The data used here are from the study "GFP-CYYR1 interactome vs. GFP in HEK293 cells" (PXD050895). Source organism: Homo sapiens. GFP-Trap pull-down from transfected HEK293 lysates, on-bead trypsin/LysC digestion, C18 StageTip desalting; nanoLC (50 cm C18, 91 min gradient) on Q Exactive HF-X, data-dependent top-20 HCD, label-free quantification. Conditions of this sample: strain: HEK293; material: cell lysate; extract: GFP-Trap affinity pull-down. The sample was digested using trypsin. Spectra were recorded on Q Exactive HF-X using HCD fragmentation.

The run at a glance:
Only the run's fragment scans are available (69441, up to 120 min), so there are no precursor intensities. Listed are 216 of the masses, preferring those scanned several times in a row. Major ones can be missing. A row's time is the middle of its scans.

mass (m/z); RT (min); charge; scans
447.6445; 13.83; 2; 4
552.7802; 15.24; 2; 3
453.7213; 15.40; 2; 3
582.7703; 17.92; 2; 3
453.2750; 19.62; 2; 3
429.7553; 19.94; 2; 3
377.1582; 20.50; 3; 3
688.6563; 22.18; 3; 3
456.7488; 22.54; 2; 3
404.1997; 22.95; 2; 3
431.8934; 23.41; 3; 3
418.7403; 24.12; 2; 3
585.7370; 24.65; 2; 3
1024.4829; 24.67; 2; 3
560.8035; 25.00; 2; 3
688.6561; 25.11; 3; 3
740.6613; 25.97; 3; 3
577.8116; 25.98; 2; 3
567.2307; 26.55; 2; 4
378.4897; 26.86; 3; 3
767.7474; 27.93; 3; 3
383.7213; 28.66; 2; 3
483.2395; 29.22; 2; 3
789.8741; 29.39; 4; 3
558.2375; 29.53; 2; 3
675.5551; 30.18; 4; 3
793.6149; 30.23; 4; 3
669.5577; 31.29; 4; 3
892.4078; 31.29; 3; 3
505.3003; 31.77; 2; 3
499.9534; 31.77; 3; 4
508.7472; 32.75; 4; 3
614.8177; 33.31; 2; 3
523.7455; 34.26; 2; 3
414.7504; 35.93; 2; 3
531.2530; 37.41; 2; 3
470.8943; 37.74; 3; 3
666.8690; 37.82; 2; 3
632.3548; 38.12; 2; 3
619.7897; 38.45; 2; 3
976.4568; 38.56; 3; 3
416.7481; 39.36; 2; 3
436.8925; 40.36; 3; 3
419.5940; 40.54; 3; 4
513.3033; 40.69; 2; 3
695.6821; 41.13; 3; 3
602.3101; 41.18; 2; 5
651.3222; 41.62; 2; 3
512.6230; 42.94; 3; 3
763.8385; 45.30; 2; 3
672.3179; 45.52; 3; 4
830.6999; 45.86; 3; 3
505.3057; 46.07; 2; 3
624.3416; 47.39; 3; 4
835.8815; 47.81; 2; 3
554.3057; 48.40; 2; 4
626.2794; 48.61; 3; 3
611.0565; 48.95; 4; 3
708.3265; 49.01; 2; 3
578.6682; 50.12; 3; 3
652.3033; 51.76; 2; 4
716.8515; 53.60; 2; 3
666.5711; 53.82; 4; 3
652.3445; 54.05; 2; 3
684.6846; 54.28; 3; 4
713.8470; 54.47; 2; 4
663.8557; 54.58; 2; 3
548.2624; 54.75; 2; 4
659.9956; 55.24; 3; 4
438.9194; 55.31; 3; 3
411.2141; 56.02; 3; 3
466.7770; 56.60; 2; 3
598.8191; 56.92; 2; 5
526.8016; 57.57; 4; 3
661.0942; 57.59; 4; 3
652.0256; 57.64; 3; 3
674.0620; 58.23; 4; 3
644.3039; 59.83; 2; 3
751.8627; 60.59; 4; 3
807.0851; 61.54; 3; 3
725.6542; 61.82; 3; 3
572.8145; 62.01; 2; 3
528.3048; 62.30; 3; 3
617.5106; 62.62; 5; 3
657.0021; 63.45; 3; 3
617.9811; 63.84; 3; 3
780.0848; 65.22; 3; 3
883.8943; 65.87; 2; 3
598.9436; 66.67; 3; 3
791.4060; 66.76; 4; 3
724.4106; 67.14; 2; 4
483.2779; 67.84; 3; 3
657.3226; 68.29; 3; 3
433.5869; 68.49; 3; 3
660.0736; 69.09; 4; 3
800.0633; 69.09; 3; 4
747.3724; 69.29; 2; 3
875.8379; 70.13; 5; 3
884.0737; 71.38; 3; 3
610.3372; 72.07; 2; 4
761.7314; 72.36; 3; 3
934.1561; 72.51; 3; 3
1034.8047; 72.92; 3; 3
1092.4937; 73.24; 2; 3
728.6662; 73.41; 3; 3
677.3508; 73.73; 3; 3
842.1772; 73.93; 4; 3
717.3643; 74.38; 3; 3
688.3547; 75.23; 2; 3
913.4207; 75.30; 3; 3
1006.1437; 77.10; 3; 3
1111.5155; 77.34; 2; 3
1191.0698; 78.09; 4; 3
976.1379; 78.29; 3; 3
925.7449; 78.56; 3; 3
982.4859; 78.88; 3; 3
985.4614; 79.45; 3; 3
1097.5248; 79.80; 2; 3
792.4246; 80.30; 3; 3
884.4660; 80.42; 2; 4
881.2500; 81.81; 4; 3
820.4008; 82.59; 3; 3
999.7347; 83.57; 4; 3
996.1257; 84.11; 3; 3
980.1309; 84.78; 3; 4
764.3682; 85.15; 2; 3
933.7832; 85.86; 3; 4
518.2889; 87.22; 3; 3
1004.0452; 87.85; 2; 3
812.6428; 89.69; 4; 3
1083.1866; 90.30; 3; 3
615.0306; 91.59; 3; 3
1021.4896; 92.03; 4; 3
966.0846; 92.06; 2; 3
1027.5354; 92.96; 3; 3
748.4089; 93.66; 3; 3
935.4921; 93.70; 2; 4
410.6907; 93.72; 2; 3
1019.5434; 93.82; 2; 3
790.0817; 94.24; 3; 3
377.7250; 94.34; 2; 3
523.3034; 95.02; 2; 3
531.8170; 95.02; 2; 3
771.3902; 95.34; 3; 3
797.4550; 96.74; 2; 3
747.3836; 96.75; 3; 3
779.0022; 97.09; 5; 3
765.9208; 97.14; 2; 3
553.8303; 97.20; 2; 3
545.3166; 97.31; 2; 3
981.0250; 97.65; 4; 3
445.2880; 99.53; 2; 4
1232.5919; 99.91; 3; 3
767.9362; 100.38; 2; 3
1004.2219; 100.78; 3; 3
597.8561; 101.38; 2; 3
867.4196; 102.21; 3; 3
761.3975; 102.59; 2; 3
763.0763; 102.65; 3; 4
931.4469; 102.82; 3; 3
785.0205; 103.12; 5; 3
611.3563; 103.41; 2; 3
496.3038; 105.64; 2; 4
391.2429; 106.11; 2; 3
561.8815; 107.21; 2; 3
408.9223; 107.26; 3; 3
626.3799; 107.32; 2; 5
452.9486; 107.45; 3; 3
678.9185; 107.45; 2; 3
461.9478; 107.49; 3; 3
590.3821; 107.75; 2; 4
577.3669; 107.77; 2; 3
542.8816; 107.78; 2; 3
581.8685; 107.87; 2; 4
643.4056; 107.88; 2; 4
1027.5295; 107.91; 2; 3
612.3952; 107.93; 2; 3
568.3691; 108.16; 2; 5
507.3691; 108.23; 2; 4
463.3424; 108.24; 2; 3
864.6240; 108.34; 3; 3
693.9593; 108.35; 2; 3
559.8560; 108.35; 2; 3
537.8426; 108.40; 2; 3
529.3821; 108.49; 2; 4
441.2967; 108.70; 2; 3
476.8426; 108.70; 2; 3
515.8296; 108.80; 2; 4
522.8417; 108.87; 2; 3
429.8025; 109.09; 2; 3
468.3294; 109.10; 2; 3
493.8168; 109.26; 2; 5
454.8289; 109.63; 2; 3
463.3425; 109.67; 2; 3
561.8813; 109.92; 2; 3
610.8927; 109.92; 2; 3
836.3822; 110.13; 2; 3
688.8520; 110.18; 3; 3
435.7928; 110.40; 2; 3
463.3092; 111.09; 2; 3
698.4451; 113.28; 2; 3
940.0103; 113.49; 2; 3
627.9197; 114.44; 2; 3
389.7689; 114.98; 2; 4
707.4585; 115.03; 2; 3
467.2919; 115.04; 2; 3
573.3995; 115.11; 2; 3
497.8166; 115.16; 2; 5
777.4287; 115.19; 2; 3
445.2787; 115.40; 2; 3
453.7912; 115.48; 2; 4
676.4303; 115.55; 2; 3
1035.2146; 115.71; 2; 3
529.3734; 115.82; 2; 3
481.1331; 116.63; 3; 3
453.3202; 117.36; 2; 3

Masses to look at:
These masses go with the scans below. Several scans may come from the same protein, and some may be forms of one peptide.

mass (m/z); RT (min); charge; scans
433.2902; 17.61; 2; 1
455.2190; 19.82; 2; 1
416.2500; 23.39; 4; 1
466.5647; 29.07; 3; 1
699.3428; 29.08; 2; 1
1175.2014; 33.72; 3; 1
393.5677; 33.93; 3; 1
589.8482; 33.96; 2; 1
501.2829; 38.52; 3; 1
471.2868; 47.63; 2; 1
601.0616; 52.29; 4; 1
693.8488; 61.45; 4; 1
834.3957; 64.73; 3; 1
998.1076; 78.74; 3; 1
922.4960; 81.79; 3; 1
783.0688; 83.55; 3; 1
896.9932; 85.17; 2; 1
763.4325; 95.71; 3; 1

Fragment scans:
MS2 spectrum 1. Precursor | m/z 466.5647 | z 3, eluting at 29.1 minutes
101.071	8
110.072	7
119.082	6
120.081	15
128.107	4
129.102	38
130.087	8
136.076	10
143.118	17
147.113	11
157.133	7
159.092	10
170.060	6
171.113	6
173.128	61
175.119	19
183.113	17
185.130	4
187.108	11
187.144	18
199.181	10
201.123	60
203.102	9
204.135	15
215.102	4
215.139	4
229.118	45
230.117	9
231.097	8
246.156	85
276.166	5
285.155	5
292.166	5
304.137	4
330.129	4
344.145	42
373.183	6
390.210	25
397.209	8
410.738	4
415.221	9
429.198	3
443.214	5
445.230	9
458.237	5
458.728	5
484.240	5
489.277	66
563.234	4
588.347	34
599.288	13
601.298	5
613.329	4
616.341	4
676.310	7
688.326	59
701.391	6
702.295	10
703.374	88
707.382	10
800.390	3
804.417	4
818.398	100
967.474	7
Rank 1: TVTEYKIDEDGK (0.99)
Protein: Eukaryotic translation initiation factor 3 subunit G (EIF3G, O75821)
What each peak is:
  129.10 y1-H2O
  130.09 y1-NH3
  136.08 imm(Y)
  147.11 y1
  173.13 a2
  183.11 b2-H2O
  187.11 y2-NH3
  201.12 b2
  204.14 y2
  484.24 y8^2
  563.23 y5
  599.29 y10^2
  676.31 y6
  804.42 y7
  967.47 y8
Likely co-fragmented peptide: IDDVVNTR, charge 2, m/z 466.25; its peaks: y1 175.12, b2 229.12, y2 276.17, b3 344.15, y3 390.21, b4 443.21, y4 489.28, y5 588.35, y6 703.37, y7 818.40

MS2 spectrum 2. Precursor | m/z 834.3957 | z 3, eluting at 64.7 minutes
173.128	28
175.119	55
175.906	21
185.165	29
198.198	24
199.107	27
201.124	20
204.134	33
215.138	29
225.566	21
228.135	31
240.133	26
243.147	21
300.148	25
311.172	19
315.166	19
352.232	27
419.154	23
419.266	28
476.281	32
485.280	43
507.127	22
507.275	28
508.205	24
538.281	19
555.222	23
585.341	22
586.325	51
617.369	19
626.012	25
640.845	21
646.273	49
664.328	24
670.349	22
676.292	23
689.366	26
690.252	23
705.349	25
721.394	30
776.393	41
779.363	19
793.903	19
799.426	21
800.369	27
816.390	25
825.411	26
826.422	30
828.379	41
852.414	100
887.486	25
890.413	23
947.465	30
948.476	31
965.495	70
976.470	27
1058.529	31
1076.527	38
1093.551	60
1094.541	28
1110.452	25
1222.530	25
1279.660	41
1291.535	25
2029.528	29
Rank 1: EMEHYFSQGLSVQLFNDGSKGK (0.90)
Protein: Phosphoacetylglucosamine mutase (PGM3, O95394)
What each peak is:
  204.13 y2
  315.17 int SVQ
  419.27 y4
  476.28 y5
  538.28 y10-H2O^2
  555.22 b9^2
  646.27 b11-H2O^2
  690.25 b5
  705.35 y7
  816.39 b14-H2O^2
  828.38 parent-H2O^3
  852.41 y8
  890.41 b15-NH3^2
  948.48 y9-NH3
  965.50 y9
  1076.53 y10-NH3
  1093.55 y10
  1222.53 b10
  1279.66 y12
  1291.54 b11-H2O

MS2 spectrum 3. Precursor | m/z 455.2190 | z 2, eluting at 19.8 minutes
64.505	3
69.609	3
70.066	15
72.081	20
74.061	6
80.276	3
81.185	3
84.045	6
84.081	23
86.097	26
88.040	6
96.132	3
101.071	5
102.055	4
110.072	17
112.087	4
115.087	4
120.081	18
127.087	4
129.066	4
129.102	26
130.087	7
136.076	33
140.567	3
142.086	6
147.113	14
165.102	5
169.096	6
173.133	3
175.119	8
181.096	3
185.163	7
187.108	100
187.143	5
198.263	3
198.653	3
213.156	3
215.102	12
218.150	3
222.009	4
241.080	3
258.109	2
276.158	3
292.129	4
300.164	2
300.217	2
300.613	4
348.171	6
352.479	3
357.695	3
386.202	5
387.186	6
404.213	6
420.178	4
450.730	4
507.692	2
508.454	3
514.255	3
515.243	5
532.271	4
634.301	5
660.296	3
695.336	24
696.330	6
Rank 1: DVYQQEK (0.99)
Protein: Calcium-transporting ATPase type 2C member 1 (ATP2C1, P98194)
What each peak is:
  72.08 imm(V)
  84.05 imm(E-H2O)
  84.08 imm(K-NH3)
  88.04 a1
  101.07 imm(Q)
  102.06 imm(E)
  129.10 y1-H2O
  130.09 y1-NH3
  136.08 imm(Y)
  147.11 y1
  187.11 a2
  215.10 b2
  258.11 int QE
  276.16 y2
  292.13 int YQ
  348.17 y5^2
  386.20 y3-H2O
  387.19 y3-NH3
  404.21 y3
  515.24 y4-NH3
  532.27 y4
  695.34 y5

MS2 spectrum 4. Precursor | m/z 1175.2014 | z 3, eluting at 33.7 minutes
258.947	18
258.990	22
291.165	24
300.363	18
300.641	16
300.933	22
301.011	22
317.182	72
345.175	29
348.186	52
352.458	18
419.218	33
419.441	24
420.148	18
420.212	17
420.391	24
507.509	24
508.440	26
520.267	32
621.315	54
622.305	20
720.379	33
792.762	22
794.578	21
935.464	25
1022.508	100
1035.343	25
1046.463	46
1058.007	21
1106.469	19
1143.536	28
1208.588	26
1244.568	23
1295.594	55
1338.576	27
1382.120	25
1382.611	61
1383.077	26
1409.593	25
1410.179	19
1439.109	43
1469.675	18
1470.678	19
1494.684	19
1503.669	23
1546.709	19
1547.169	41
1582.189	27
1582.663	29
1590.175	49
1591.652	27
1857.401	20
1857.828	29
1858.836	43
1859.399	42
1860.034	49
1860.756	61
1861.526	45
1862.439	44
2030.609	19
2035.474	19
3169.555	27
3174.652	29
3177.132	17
Rank 1: SSGISSQNSSTSDGDRSVSSQSSSSVSSQVTTAGSGK (0.90)
Protein: CDKN2A-interacting protein (CDKN2AIP, Q9NXV6)
What each peak is:
  291.17 y3
  317.18 a4
  345.18 b4
  348.19 y4
  419.22 y5
  520.27 y6
  621.32 y7
  720.38 y8
  935.46 y10
  1022.51 y11
  1106.47 b12-NH3
  1143.54 y24^2
  1208.59 y13
  1244.57 y26^2
  1338.58 b28^2
  1382.12 y29^2
  1382.61 y29^2 M+1
  1469.68 y16
  1470.68 y16 M+1
  1494.68 y31-NH3^2
  1546.71 y32^2
  1590.18 y33^2

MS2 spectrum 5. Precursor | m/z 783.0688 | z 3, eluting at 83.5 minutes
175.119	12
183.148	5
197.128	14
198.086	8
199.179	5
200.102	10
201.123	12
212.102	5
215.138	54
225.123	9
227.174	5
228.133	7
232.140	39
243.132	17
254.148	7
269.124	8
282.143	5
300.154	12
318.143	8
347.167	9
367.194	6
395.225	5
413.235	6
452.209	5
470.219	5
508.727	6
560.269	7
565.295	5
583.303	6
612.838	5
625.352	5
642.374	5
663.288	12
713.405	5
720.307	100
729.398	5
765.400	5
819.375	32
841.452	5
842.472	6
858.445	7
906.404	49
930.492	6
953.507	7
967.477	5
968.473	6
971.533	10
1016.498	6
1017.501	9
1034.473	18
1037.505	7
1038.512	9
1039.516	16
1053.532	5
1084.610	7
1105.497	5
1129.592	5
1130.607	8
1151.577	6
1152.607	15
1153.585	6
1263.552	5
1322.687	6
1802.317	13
Rank 1: ELSGTIKEILGTAQSVGCNVDGR (0.98)
Protein: Large ribosomal subunit protein uL11 (RPL12, P30050)
What each peak is:
  175.12 y1
  199.18 int IL-CO
  200.10 int AQ
  201.12 int LS
  215.14 a2
  225.12 b2-H2O
  227.17 int IL
  232.14 y2
  243.13 b2
  347.17 y3
  470.22 b5-H2O
  508.73 y10-H2O^2
  560.27 y5
  583.30 b6-H2O
  612.84 b12-H2O^2
  663.29 y6
  720.31 y7
  819.38 y8
  858.45 b8
  906.40 y9
  930.49 y18^2
  971.53 b9
  1034.47 y10
  1084.61 b10
  1105.50 y11
  1263.55 y13
Likely co-fragmented peptide: EIGLLADEIEIYGK, charge 2, m/z 781.92; its peaks: b3 300.15, y3 367.19, b4 413.24, y9 1037.51

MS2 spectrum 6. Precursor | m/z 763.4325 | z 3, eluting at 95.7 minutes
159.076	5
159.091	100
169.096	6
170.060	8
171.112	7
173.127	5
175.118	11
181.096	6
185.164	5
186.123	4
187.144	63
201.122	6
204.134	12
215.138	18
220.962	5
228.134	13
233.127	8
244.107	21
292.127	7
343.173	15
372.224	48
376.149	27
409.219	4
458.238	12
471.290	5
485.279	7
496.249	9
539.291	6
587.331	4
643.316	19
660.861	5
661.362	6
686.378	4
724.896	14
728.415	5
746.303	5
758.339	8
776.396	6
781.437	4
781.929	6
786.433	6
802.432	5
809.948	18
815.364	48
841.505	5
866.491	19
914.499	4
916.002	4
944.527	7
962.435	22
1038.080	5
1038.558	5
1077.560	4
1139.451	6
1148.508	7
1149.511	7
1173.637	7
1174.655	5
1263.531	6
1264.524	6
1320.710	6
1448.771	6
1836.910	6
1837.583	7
Rank 1: TIWGVLGLGAFGFQLKEVPAGK (0.99)
Protein: 3'(2'),5'-bisphosphate nucleotidase 1 (BPNT1, O95861)
What each peak is:
  159.09 imm(W)
  169.10 int PA
  171.11 int LG
  186.12 y2-H2O
  187.14 a2
  204.13 y2
  215.14 b2
  228.13 int GLG
  244.11 int WG
  343.17 int WGV
  372.22 y4
  458.24 b4
  471.29 y5
  485.28 y9^2
  539.29 b5-H2O
  587.33 y11^2
  660.86 y12^2
  661.36 y12^2 M+1
  724.90 y14^2
  728.42 y7
  781.44 y15^2
  809.95 y16^2
  841.51 y8
  866.49 y17^2
  944.53 y19^2
  1173.64 y11
  1320.71 y12
  1448.77 y14
Likely co-fragmented peptide: YQGAADSAPYDWFGDFSSFR, charge 3, m/z 762.99; its peaks: y1 175.12, b2 292.13, y3 409.22, y4 496.25, y5 643.32, y6 758.34, y7 815.36, y8 962.44, b11 1139.45, y9 1148.51, y10 1263.53

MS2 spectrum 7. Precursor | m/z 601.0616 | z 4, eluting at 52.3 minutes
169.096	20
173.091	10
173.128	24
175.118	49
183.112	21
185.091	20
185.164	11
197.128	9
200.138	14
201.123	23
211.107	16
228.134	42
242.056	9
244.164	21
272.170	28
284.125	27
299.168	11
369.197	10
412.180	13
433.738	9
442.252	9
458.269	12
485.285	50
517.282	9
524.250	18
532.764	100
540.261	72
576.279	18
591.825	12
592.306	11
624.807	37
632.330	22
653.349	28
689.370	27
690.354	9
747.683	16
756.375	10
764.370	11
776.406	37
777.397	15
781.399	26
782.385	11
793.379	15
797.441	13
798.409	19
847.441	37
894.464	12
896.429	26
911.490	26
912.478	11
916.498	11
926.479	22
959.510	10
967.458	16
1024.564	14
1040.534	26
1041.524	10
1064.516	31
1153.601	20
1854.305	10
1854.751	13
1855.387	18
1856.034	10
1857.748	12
Rank 1: INAVERDLLEPSPADQLGNGHR (0.99)
Protein: Ankyrin repeat and LEM domain-containing protein 2 (ANKLE2, Q86XL3)
What each peak is:
  169.10 int PA
  175.12 y1
  185.09 int PS
  200.14 a2
  211.11 b2-NH3
  228.13 b2
  284.13 int PAD
  299.17 b3
  369.20 y3
  412.18 int PADQ
  524.25 y10-NH3^2
  532.76 y10^2
  540.26 y5
  576.28 y11^2
  624.81 y12^2
  653.35 y6
  764.37 y7-NH3
  781.40 y7
  798.41 b7
  894.46 b8-NH3
  896.43 y8
  911.49 b8
  967.46 y9
  1024.56 b9
  1064.52 y10
  1153.60 b10

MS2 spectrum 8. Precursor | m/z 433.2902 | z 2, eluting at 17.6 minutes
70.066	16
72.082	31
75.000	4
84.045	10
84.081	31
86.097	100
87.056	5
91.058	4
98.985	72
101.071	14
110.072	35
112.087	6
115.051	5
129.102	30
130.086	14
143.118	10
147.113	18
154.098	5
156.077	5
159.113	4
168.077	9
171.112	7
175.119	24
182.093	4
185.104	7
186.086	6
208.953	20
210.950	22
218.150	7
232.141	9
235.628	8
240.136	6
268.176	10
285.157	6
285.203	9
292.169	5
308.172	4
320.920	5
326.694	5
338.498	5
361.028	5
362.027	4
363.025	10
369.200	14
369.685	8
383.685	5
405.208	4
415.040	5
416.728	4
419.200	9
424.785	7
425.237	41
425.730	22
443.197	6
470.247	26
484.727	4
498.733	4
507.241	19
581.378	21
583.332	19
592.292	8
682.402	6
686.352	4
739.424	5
Rank 1: no peptide assigned

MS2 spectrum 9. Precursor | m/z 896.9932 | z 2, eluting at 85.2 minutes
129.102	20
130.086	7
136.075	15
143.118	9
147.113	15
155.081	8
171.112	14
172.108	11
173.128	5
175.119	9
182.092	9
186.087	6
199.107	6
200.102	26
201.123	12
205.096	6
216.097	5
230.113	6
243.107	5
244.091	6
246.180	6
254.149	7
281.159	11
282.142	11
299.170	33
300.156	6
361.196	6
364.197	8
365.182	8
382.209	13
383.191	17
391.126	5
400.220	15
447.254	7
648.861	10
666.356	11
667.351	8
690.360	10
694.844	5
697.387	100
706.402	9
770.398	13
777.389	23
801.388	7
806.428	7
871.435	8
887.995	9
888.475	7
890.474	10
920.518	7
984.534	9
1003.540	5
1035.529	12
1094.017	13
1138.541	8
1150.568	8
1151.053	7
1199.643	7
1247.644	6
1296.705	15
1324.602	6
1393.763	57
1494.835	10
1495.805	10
Rank 1: QAVTPPGLQEAINDLVK (0.90)
Protein: Phosphoacetylglucosamine mutase (PGM3, O95394)
What each peak is:
  129.10 y1-H2O
  130.09 y1-NH3
  143.12 int AV-CO
  147.11 y1
  155.08 int PG
  171.11 int AV
  172.11 a2
  173.13 int VT-CO
  182.09 b2-H2O
  199.11 int TP
  200.10 b2
  201.12 int VT
  246.18 y2
  281.16 b3-H2O
  282.14 b3-NH3
  299.17 b3
  382.21 b4-H2O
  383.19 b4-NH3
  400.22 b4
  648.86 y12^2
  697.39 y13^2
  888.00 parent-H2O^2
  888.48 parent-NH3^2
  1296.71 y12
  1393.76 y13

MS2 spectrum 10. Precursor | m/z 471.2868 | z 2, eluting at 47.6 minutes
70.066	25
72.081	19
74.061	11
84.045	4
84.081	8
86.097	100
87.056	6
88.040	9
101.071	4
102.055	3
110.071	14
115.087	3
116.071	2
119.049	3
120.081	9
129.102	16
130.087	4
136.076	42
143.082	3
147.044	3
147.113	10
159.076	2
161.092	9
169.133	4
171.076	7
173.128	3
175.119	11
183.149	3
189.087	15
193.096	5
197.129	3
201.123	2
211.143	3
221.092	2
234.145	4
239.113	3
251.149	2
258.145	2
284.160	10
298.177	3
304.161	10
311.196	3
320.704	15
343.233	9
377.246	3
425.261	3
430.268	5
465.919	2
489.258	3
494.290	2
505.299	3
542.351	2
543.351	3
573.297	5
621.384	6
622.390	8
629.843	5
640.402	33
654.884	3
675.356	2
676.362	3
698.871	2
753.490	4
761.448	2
Rank 1: TSLPLSPVK (0.99)
Protein: Ankyrin repeat and LEM domain-containing protein 2 (ANKLE2, Q86XL3)
What each peak is:
  70.07 imm(P)
  72.08 imm(V)
  74.06 a1
  84.08 imm(K-NH3)
  86.10 imm(L/I)
  129.10 y1-H2O
  130.09 y1-NH3
  147.11 y1
  161.09 a2
  169.13 int PV-CO
  171.08 b2-H2O
  173.13 int SL-CO
  183.15 int LP-CO
  189.09 b2
  197.13 int PV
  201.12 int SL
  211.14 int LP
  284.16 b3-H2O
  298.18 int SLP
  320.70 y6^2
  343.23 y3
  377.25 y7^2
  430.27 y4
  543.35 y5
  622.39 y6-H2O
  640.40 y6
  753.49 y7
Likely co-fragmented peptide: RFQGVSLPVHLR, charge 3, m/z 470.28; its peaks: y1 175.12, y3 425.26, b4 489.26, y5 621.38, b6 675.36

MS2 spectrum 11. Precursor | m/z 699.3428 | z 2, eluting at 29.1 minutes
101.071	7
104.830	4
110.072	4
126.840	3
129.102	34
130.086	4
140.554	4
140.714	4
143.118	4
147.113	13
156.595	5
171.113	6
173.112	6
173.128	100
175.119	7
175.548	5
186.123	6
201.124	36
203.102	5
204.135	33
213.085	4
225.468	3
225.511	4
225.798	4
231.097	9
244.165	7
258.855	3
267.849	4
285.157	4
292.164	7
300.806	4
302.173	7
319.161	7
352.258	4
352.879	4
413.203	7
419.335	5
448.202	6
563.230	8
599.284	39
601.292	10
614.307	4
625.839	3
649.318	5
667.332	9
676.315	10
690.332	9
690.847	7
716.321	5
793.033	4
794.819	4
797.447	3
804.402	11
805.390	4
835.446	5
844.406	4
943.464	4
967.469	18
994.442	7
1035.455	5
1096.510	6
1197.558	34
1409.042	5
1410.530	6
The same neutral mass as scan 1, at another charge and at about the same time. The peaks in common include that scan's b2, y1, y2, y5, y6, y7, y8 and y10^2.
Rank 1: TVTEYKIDEDGK (0.99)
Protein: Eukaryotic translation initiation factor 3 subunit G (EIF3G, O75821)
What each peak is:
  129.10 y1-H2O
  130.09 y1-NH3
  147.11 y1
  173.13 a2
  186.12 y2-H2O
  201.12 b2
  203.10 int TE-CO
  204.14 y2
  213.09 int TE-H2O
  231.10 int TE
  292.16 int YK
  302.17 b3
  319.16 y3
  413.20 b4-H2O
  448.20 y4
  563.23 y5
  599.28 y10^2
  676.32 y6
  690.33 parent-H2O^2
  804.40 y7
  835.45 b7
  967.47 y8
  1096.51 y9
  1197.56 y10

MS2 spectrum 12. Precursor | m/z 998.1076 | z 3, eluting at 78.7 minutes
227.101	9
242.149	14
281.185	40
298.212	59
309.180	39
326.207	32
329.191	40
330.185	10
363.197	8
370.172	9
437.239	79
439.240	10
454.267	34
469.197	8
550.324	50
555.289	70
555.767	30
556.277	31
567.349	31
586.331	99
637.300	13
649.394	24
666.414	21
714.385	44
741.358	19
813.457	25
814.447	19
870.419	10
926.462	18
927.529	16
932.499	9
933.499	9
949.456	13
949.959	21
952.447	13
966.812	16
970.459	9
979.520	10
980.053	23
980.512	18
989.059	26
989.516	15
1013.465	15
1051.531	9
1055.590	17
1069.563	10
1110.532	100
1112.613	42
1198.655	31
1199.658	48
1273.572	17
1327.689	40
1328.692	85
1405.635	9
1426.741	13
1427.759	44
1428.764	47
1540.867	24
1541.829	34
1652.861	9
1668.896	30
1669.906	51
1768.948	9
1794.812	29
Rank 1: GGGPAETTWLGEGGGGDGYYPSGGAWPEPGR (0.90)
Protein: BAG family molecular chaperone regulator 4 (BAG4, O95429)
What each peak is:
  329.19 y3
  469.20 b6
  555.29 y5
  555.77 y11^2
  637.30 y12^2
  741.36 y6
  926.46 y9
  952.45 b10-H2O
  970.46 b10
  1013.47 y10
  1110.53 y11
  1273.57 y12

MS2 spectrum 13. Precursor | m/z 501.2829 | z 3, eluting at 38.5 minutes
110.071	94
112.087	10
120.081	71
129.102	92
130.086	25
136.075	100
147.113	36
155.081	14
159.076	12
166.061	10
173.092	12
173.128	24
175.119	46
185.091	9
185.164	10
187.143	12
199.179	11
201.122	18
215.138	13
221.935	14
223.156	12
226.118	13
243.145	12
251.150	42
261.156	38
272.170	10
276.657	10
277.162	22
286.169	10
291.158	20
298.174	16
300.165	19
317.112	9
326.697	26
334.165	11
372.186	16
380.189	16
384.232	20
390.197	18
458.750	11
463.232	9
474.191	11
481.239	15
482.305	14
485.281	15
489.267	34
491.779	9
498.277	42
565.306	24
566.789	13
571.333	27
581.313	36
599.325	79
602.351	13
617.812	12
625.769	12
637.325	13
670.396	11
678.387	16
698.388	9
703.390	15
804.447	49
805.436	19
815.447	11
Rank 1: RAGVNTVTTLVENK (0.99)
Protein: Large ribosomal subunit protein eL8 (RPL7A, P62424)
What each peak is:
  112.09 imm(R-NH3)
  129.10 y1-H2O
  130.09 y1-NH3
  147.11 y1
  243.15 y2-H2O
  261.16 y2
  291.16 b6-H2O^2
  300.17 b6^2
  372.19 y3-H2O
  384.23 b4
  390.20 y3
  489.27 y4
  498.28 b5
  571.33 a6
  581.31 b6-H2O
  599.33 b6
  602.35 y5
  670.40 a7
  698.39 b7
  703.39 y6
  804.45 y7

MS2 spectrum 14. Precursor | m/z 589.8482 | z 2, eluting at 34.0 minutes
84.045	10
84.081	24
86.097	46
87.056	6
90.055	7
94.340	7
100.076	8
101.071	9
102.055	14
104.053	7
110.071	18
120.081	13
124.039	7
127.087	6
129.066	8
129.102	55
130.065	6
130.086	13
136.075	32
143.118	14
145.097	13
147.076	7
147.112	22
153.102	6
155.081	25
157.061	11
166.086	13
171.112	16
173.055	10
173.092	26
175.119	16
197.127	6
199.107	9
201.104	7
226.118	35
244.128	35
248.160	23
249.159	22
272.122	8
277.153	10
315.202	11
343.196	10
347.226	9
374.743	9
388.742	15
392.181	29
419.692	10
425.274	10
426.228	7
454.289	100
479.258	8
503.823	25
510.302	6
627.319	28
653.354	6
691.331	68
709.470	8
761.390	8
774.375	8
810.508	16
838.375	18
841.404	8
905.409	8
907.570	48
Rank 1: GDVPTKRPPVL (0.99)
Protein: Large ribosomal subunit protein eL8 (RPL7A, P62424)
What each peak is:
  84.08 imm(K-NH3)
  86.10 imm(L/I)
  173.06 b2
  244.13 a3
  272.12 b3
  425.27 y4
  454.29 y8^2
  503.82 y9^2
  709.47 y6
  810.51 y7
  907.57 y8

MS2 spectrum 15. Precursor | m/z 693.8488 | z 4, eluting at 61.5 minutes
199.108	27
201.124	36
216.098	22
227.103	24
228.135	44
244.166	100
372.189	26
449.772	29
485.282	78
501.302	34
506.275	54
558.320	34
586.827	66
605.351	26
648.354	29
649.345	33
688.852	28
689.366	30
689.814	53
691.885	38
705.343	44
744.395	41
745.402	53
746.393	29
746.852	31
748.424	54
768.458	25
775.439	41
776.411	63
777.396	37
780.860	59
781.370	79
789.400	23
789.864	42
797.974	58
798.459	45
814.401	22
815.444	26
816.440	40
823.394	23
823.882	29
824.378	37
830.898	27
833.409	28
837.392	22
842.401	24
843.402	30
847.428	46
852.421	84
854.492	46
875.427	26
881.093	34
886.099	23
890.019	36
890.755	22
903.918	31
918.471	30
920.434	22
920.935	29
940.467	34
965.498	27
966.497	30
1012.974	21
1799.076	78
Rank 1: LREMEHYFSQGLSVQLFNDGSKGK with an M+2 precursor (0.75)
Protein: Phosphoacetylglucosamine mutase (PGM3, O95394), if the peptide is right
What each peak is:
  688.85 parent-H2O^4
  689.81 b11^2
  705.34 y7
  780.86 b13-H2O^2
  781.37 b13-NH3^2
  789.86 b13^2
  830.90 b14-NH3^2
  852.42 y8
  875.43 b23^3
  965.50 y9
  966.50 y9 M+1

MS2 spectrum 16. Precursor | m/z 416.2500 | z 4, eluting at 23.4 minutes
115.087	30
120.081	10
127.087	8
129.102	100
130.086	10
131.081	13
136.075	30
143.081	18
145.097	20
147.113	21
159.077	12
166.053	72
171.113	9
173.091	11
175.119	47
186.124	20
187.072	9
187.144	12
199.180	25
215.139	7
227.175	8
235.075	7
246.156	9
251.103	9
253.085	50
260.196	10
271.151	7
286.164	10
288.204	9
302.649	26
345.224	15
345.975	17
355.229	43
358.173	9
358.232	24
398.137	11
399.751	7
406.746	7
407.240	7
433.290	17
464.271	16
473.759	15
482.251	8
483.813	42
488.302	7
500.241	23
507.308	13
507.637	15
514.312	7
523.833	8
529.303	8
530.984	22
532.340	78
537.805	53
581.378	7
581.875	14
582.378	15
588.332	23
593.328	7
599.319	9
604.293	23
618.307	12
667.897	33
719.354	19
Rank 1: AAGKGDVPTKRPPVLR (0.99)
Protein: Large ribosomal subunit protein eL8 (RPL7A, P62424)
What each peak is:
  115.09 a2
  143.08 b2
  175.12 y1
  288.20 y2
  355.23 y9^3
  358.17 int GKGD
  433.29 y7^2
  483.81 y8^2
  488.30 y13^3
  500.24 b6
  507.31 y14^3
  530.98 y15^3
  532.34 y9^2
  581.38 y5
  581.88 y10^2
  582.38 y10^2 M+1
  599.32 b7
  667.90 y12^2

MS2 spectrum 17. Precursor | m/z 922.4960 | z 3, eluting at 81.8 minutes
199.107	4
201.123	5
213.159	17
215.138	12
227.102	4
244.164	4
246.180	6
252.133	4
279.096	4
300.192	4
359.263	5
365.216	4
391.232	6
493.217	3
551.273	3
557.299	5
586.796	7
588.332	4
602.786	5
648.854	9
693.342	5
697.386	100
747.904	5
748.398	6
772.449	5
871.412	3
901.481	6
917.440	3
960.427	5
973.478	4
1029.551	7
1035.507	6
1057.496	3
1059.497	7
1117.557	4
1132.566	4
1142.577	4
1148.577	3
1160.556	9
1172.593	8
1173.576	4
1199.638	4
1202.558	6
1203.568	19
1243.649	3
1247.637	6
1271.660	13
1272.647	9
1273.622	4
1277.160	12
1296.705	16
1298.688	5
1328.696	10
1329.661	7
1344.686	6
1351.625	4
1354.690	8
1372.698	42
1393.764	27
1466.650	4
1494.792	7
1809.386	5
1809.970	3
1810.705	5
Against scan 9, the neutral mass is about 972.49 Da heavier. Recurring here: that scan's y2, y12, y12^2, y13 and y13^2. Moved by the same mass: scan 9's b2 to 1172.59 (b11 here), b3 to 1271.66 (b12 here), b4 to 1372.70 (b13 here).
Rank 1: VISTTDAERQAVTPPGLQEAINDLVK (0.99)
Protein: Phosphoacetylglucosamine mutase (PGM3, O95394)
What each peak is:
  199.11 int TP
  201.12 int IS
  213.16 b2
  246.18 y2
  252.13 int PPG
  300.19 b3
  359.26 y3
  365.22 int PPGL
  551.27 b10^2
  586.80 b11^2
  588.33 y5
  648.85 y12^2
  697.39 y13^2
  747.90 y14^2
  772.45 y7
  901.48 y8
  973.48 b9
  1029.55 y9
  1172.59 b11
  1199.64 y11
  1243.65 a12
  1271.66 b12
  1277.16 y24^2
  1296.71 y12
  1354.69 b13-H2O
  1372.70 b13
  1393.76 y13
  1494.79 y14

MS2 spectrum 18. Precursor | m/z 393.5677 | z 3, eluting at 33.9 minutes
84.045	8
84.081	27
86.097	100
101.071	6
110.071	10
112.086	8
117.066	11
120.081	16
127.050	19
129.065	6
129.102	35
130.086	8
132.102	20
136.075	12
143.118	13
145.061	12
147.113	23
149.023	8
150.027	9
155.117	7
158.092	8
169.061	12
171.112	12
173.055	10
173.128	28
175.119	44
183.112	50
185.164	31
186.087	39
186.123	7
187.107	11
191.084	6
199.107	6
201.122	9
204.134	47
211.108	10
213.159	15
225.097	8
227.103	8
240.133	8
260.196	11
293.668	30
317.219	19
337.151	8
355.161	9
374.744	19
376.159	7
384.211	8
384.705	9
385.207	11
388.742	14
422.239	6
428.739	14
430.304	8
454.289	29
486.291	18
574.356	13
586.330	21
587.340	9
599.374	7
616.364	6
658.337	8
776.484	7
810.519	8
The same neutral mass as scan 14, in a different charge state and at about the same time. Recurring here: scan 14's b2, y7 and y8^2.
Rank 1: GDVPTKRPPVL (0.65)
Protein: Large ribosomal subunit protein eL8 (RPL7A, P62424), if the peptide is right
What each peak is:
  84.08 imm(K-NH3)
  86.10 imm(L/I)
  112.09 imm(R-NH3)
  132.10 y1
  145.06 a2
  173.06 b2
  213.16 y2-H2O
  454.29 y8^2
  810.52 y7

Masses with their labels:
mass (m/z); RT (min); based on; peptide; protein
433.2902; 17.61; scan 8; not assigned; -
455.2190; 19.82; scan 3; DVYQQEK; ATP2C1
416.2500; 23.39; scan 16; AAGKGDVPTKRPPVLR; RPL7A
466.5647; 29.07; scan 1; TVTEYKIDEDGK; EIF3G
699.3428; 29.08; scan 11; TVTEYKIDEDGK; EIF3G
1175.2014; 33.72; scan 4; SSGISSQNSSTSDGDRSVSSQSSSSVSSQVTTAGSGK; CDKN2AIP
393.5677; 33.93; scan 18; GDVPTKRPPVL (uncertain); RPL7A, if the peptide is right
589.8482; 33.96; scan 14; GDVPTKRPPVL; RPL7A
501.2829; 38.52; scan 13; RAGVNTVTTLVENK; RPL7A
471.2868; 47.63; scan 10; TSLPLSPVK; ANKLE2
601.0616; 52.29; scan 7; INAVERDLLEPSPADQLGNGHR; ANKLE2
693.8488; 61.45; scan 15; LREMEHYFSQGLSVQLFNDGSKGK with an M+2 precursor (uncertain); PGM3, if the peptide is right
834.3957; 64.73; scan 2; EMEHYFSQGLSVQLFNDGSKGK; PGM3
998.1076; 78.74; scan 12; GGGPAETTWLGEGGGGDGYYPSGGAWPEPGR; BAG4
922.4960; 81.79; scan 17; VISTTDAERQAVTPPGLQEAINDLVK; PGM3
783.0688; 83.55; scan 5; ELSGTIKEILGTAQSVGCNVDGR; RPL12
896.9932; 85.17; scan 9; QAVTPPGLQEAINDLVK; PGM3
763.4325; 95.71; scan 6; TIWGVLGLGAFGFQLKEVPAGK; BPNT1

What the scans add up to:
- Scans 2, 9 and 17: 3 peptides of Phosphoacetylglucosamine mutase (PGM3, O95394). These scans cover residues 223-244 and 461-486 of its 542 residues. Scan 15 may belong here too.
- Scans 7 and 10: 2 peptides of Ankyrin repeat and LEM domain-containing protein 2 (ANKLE2, Q86XL3). These scans cover residues 263-271 and 767-788 of its 938 residues.
- Scans 13, 14 and 16: 3 peptides of Large ribosomal subunit protein eL8 (RPL7A, P62424). These scans cover residues 122-150 of its 266 residues. Scan 18 may belong here too.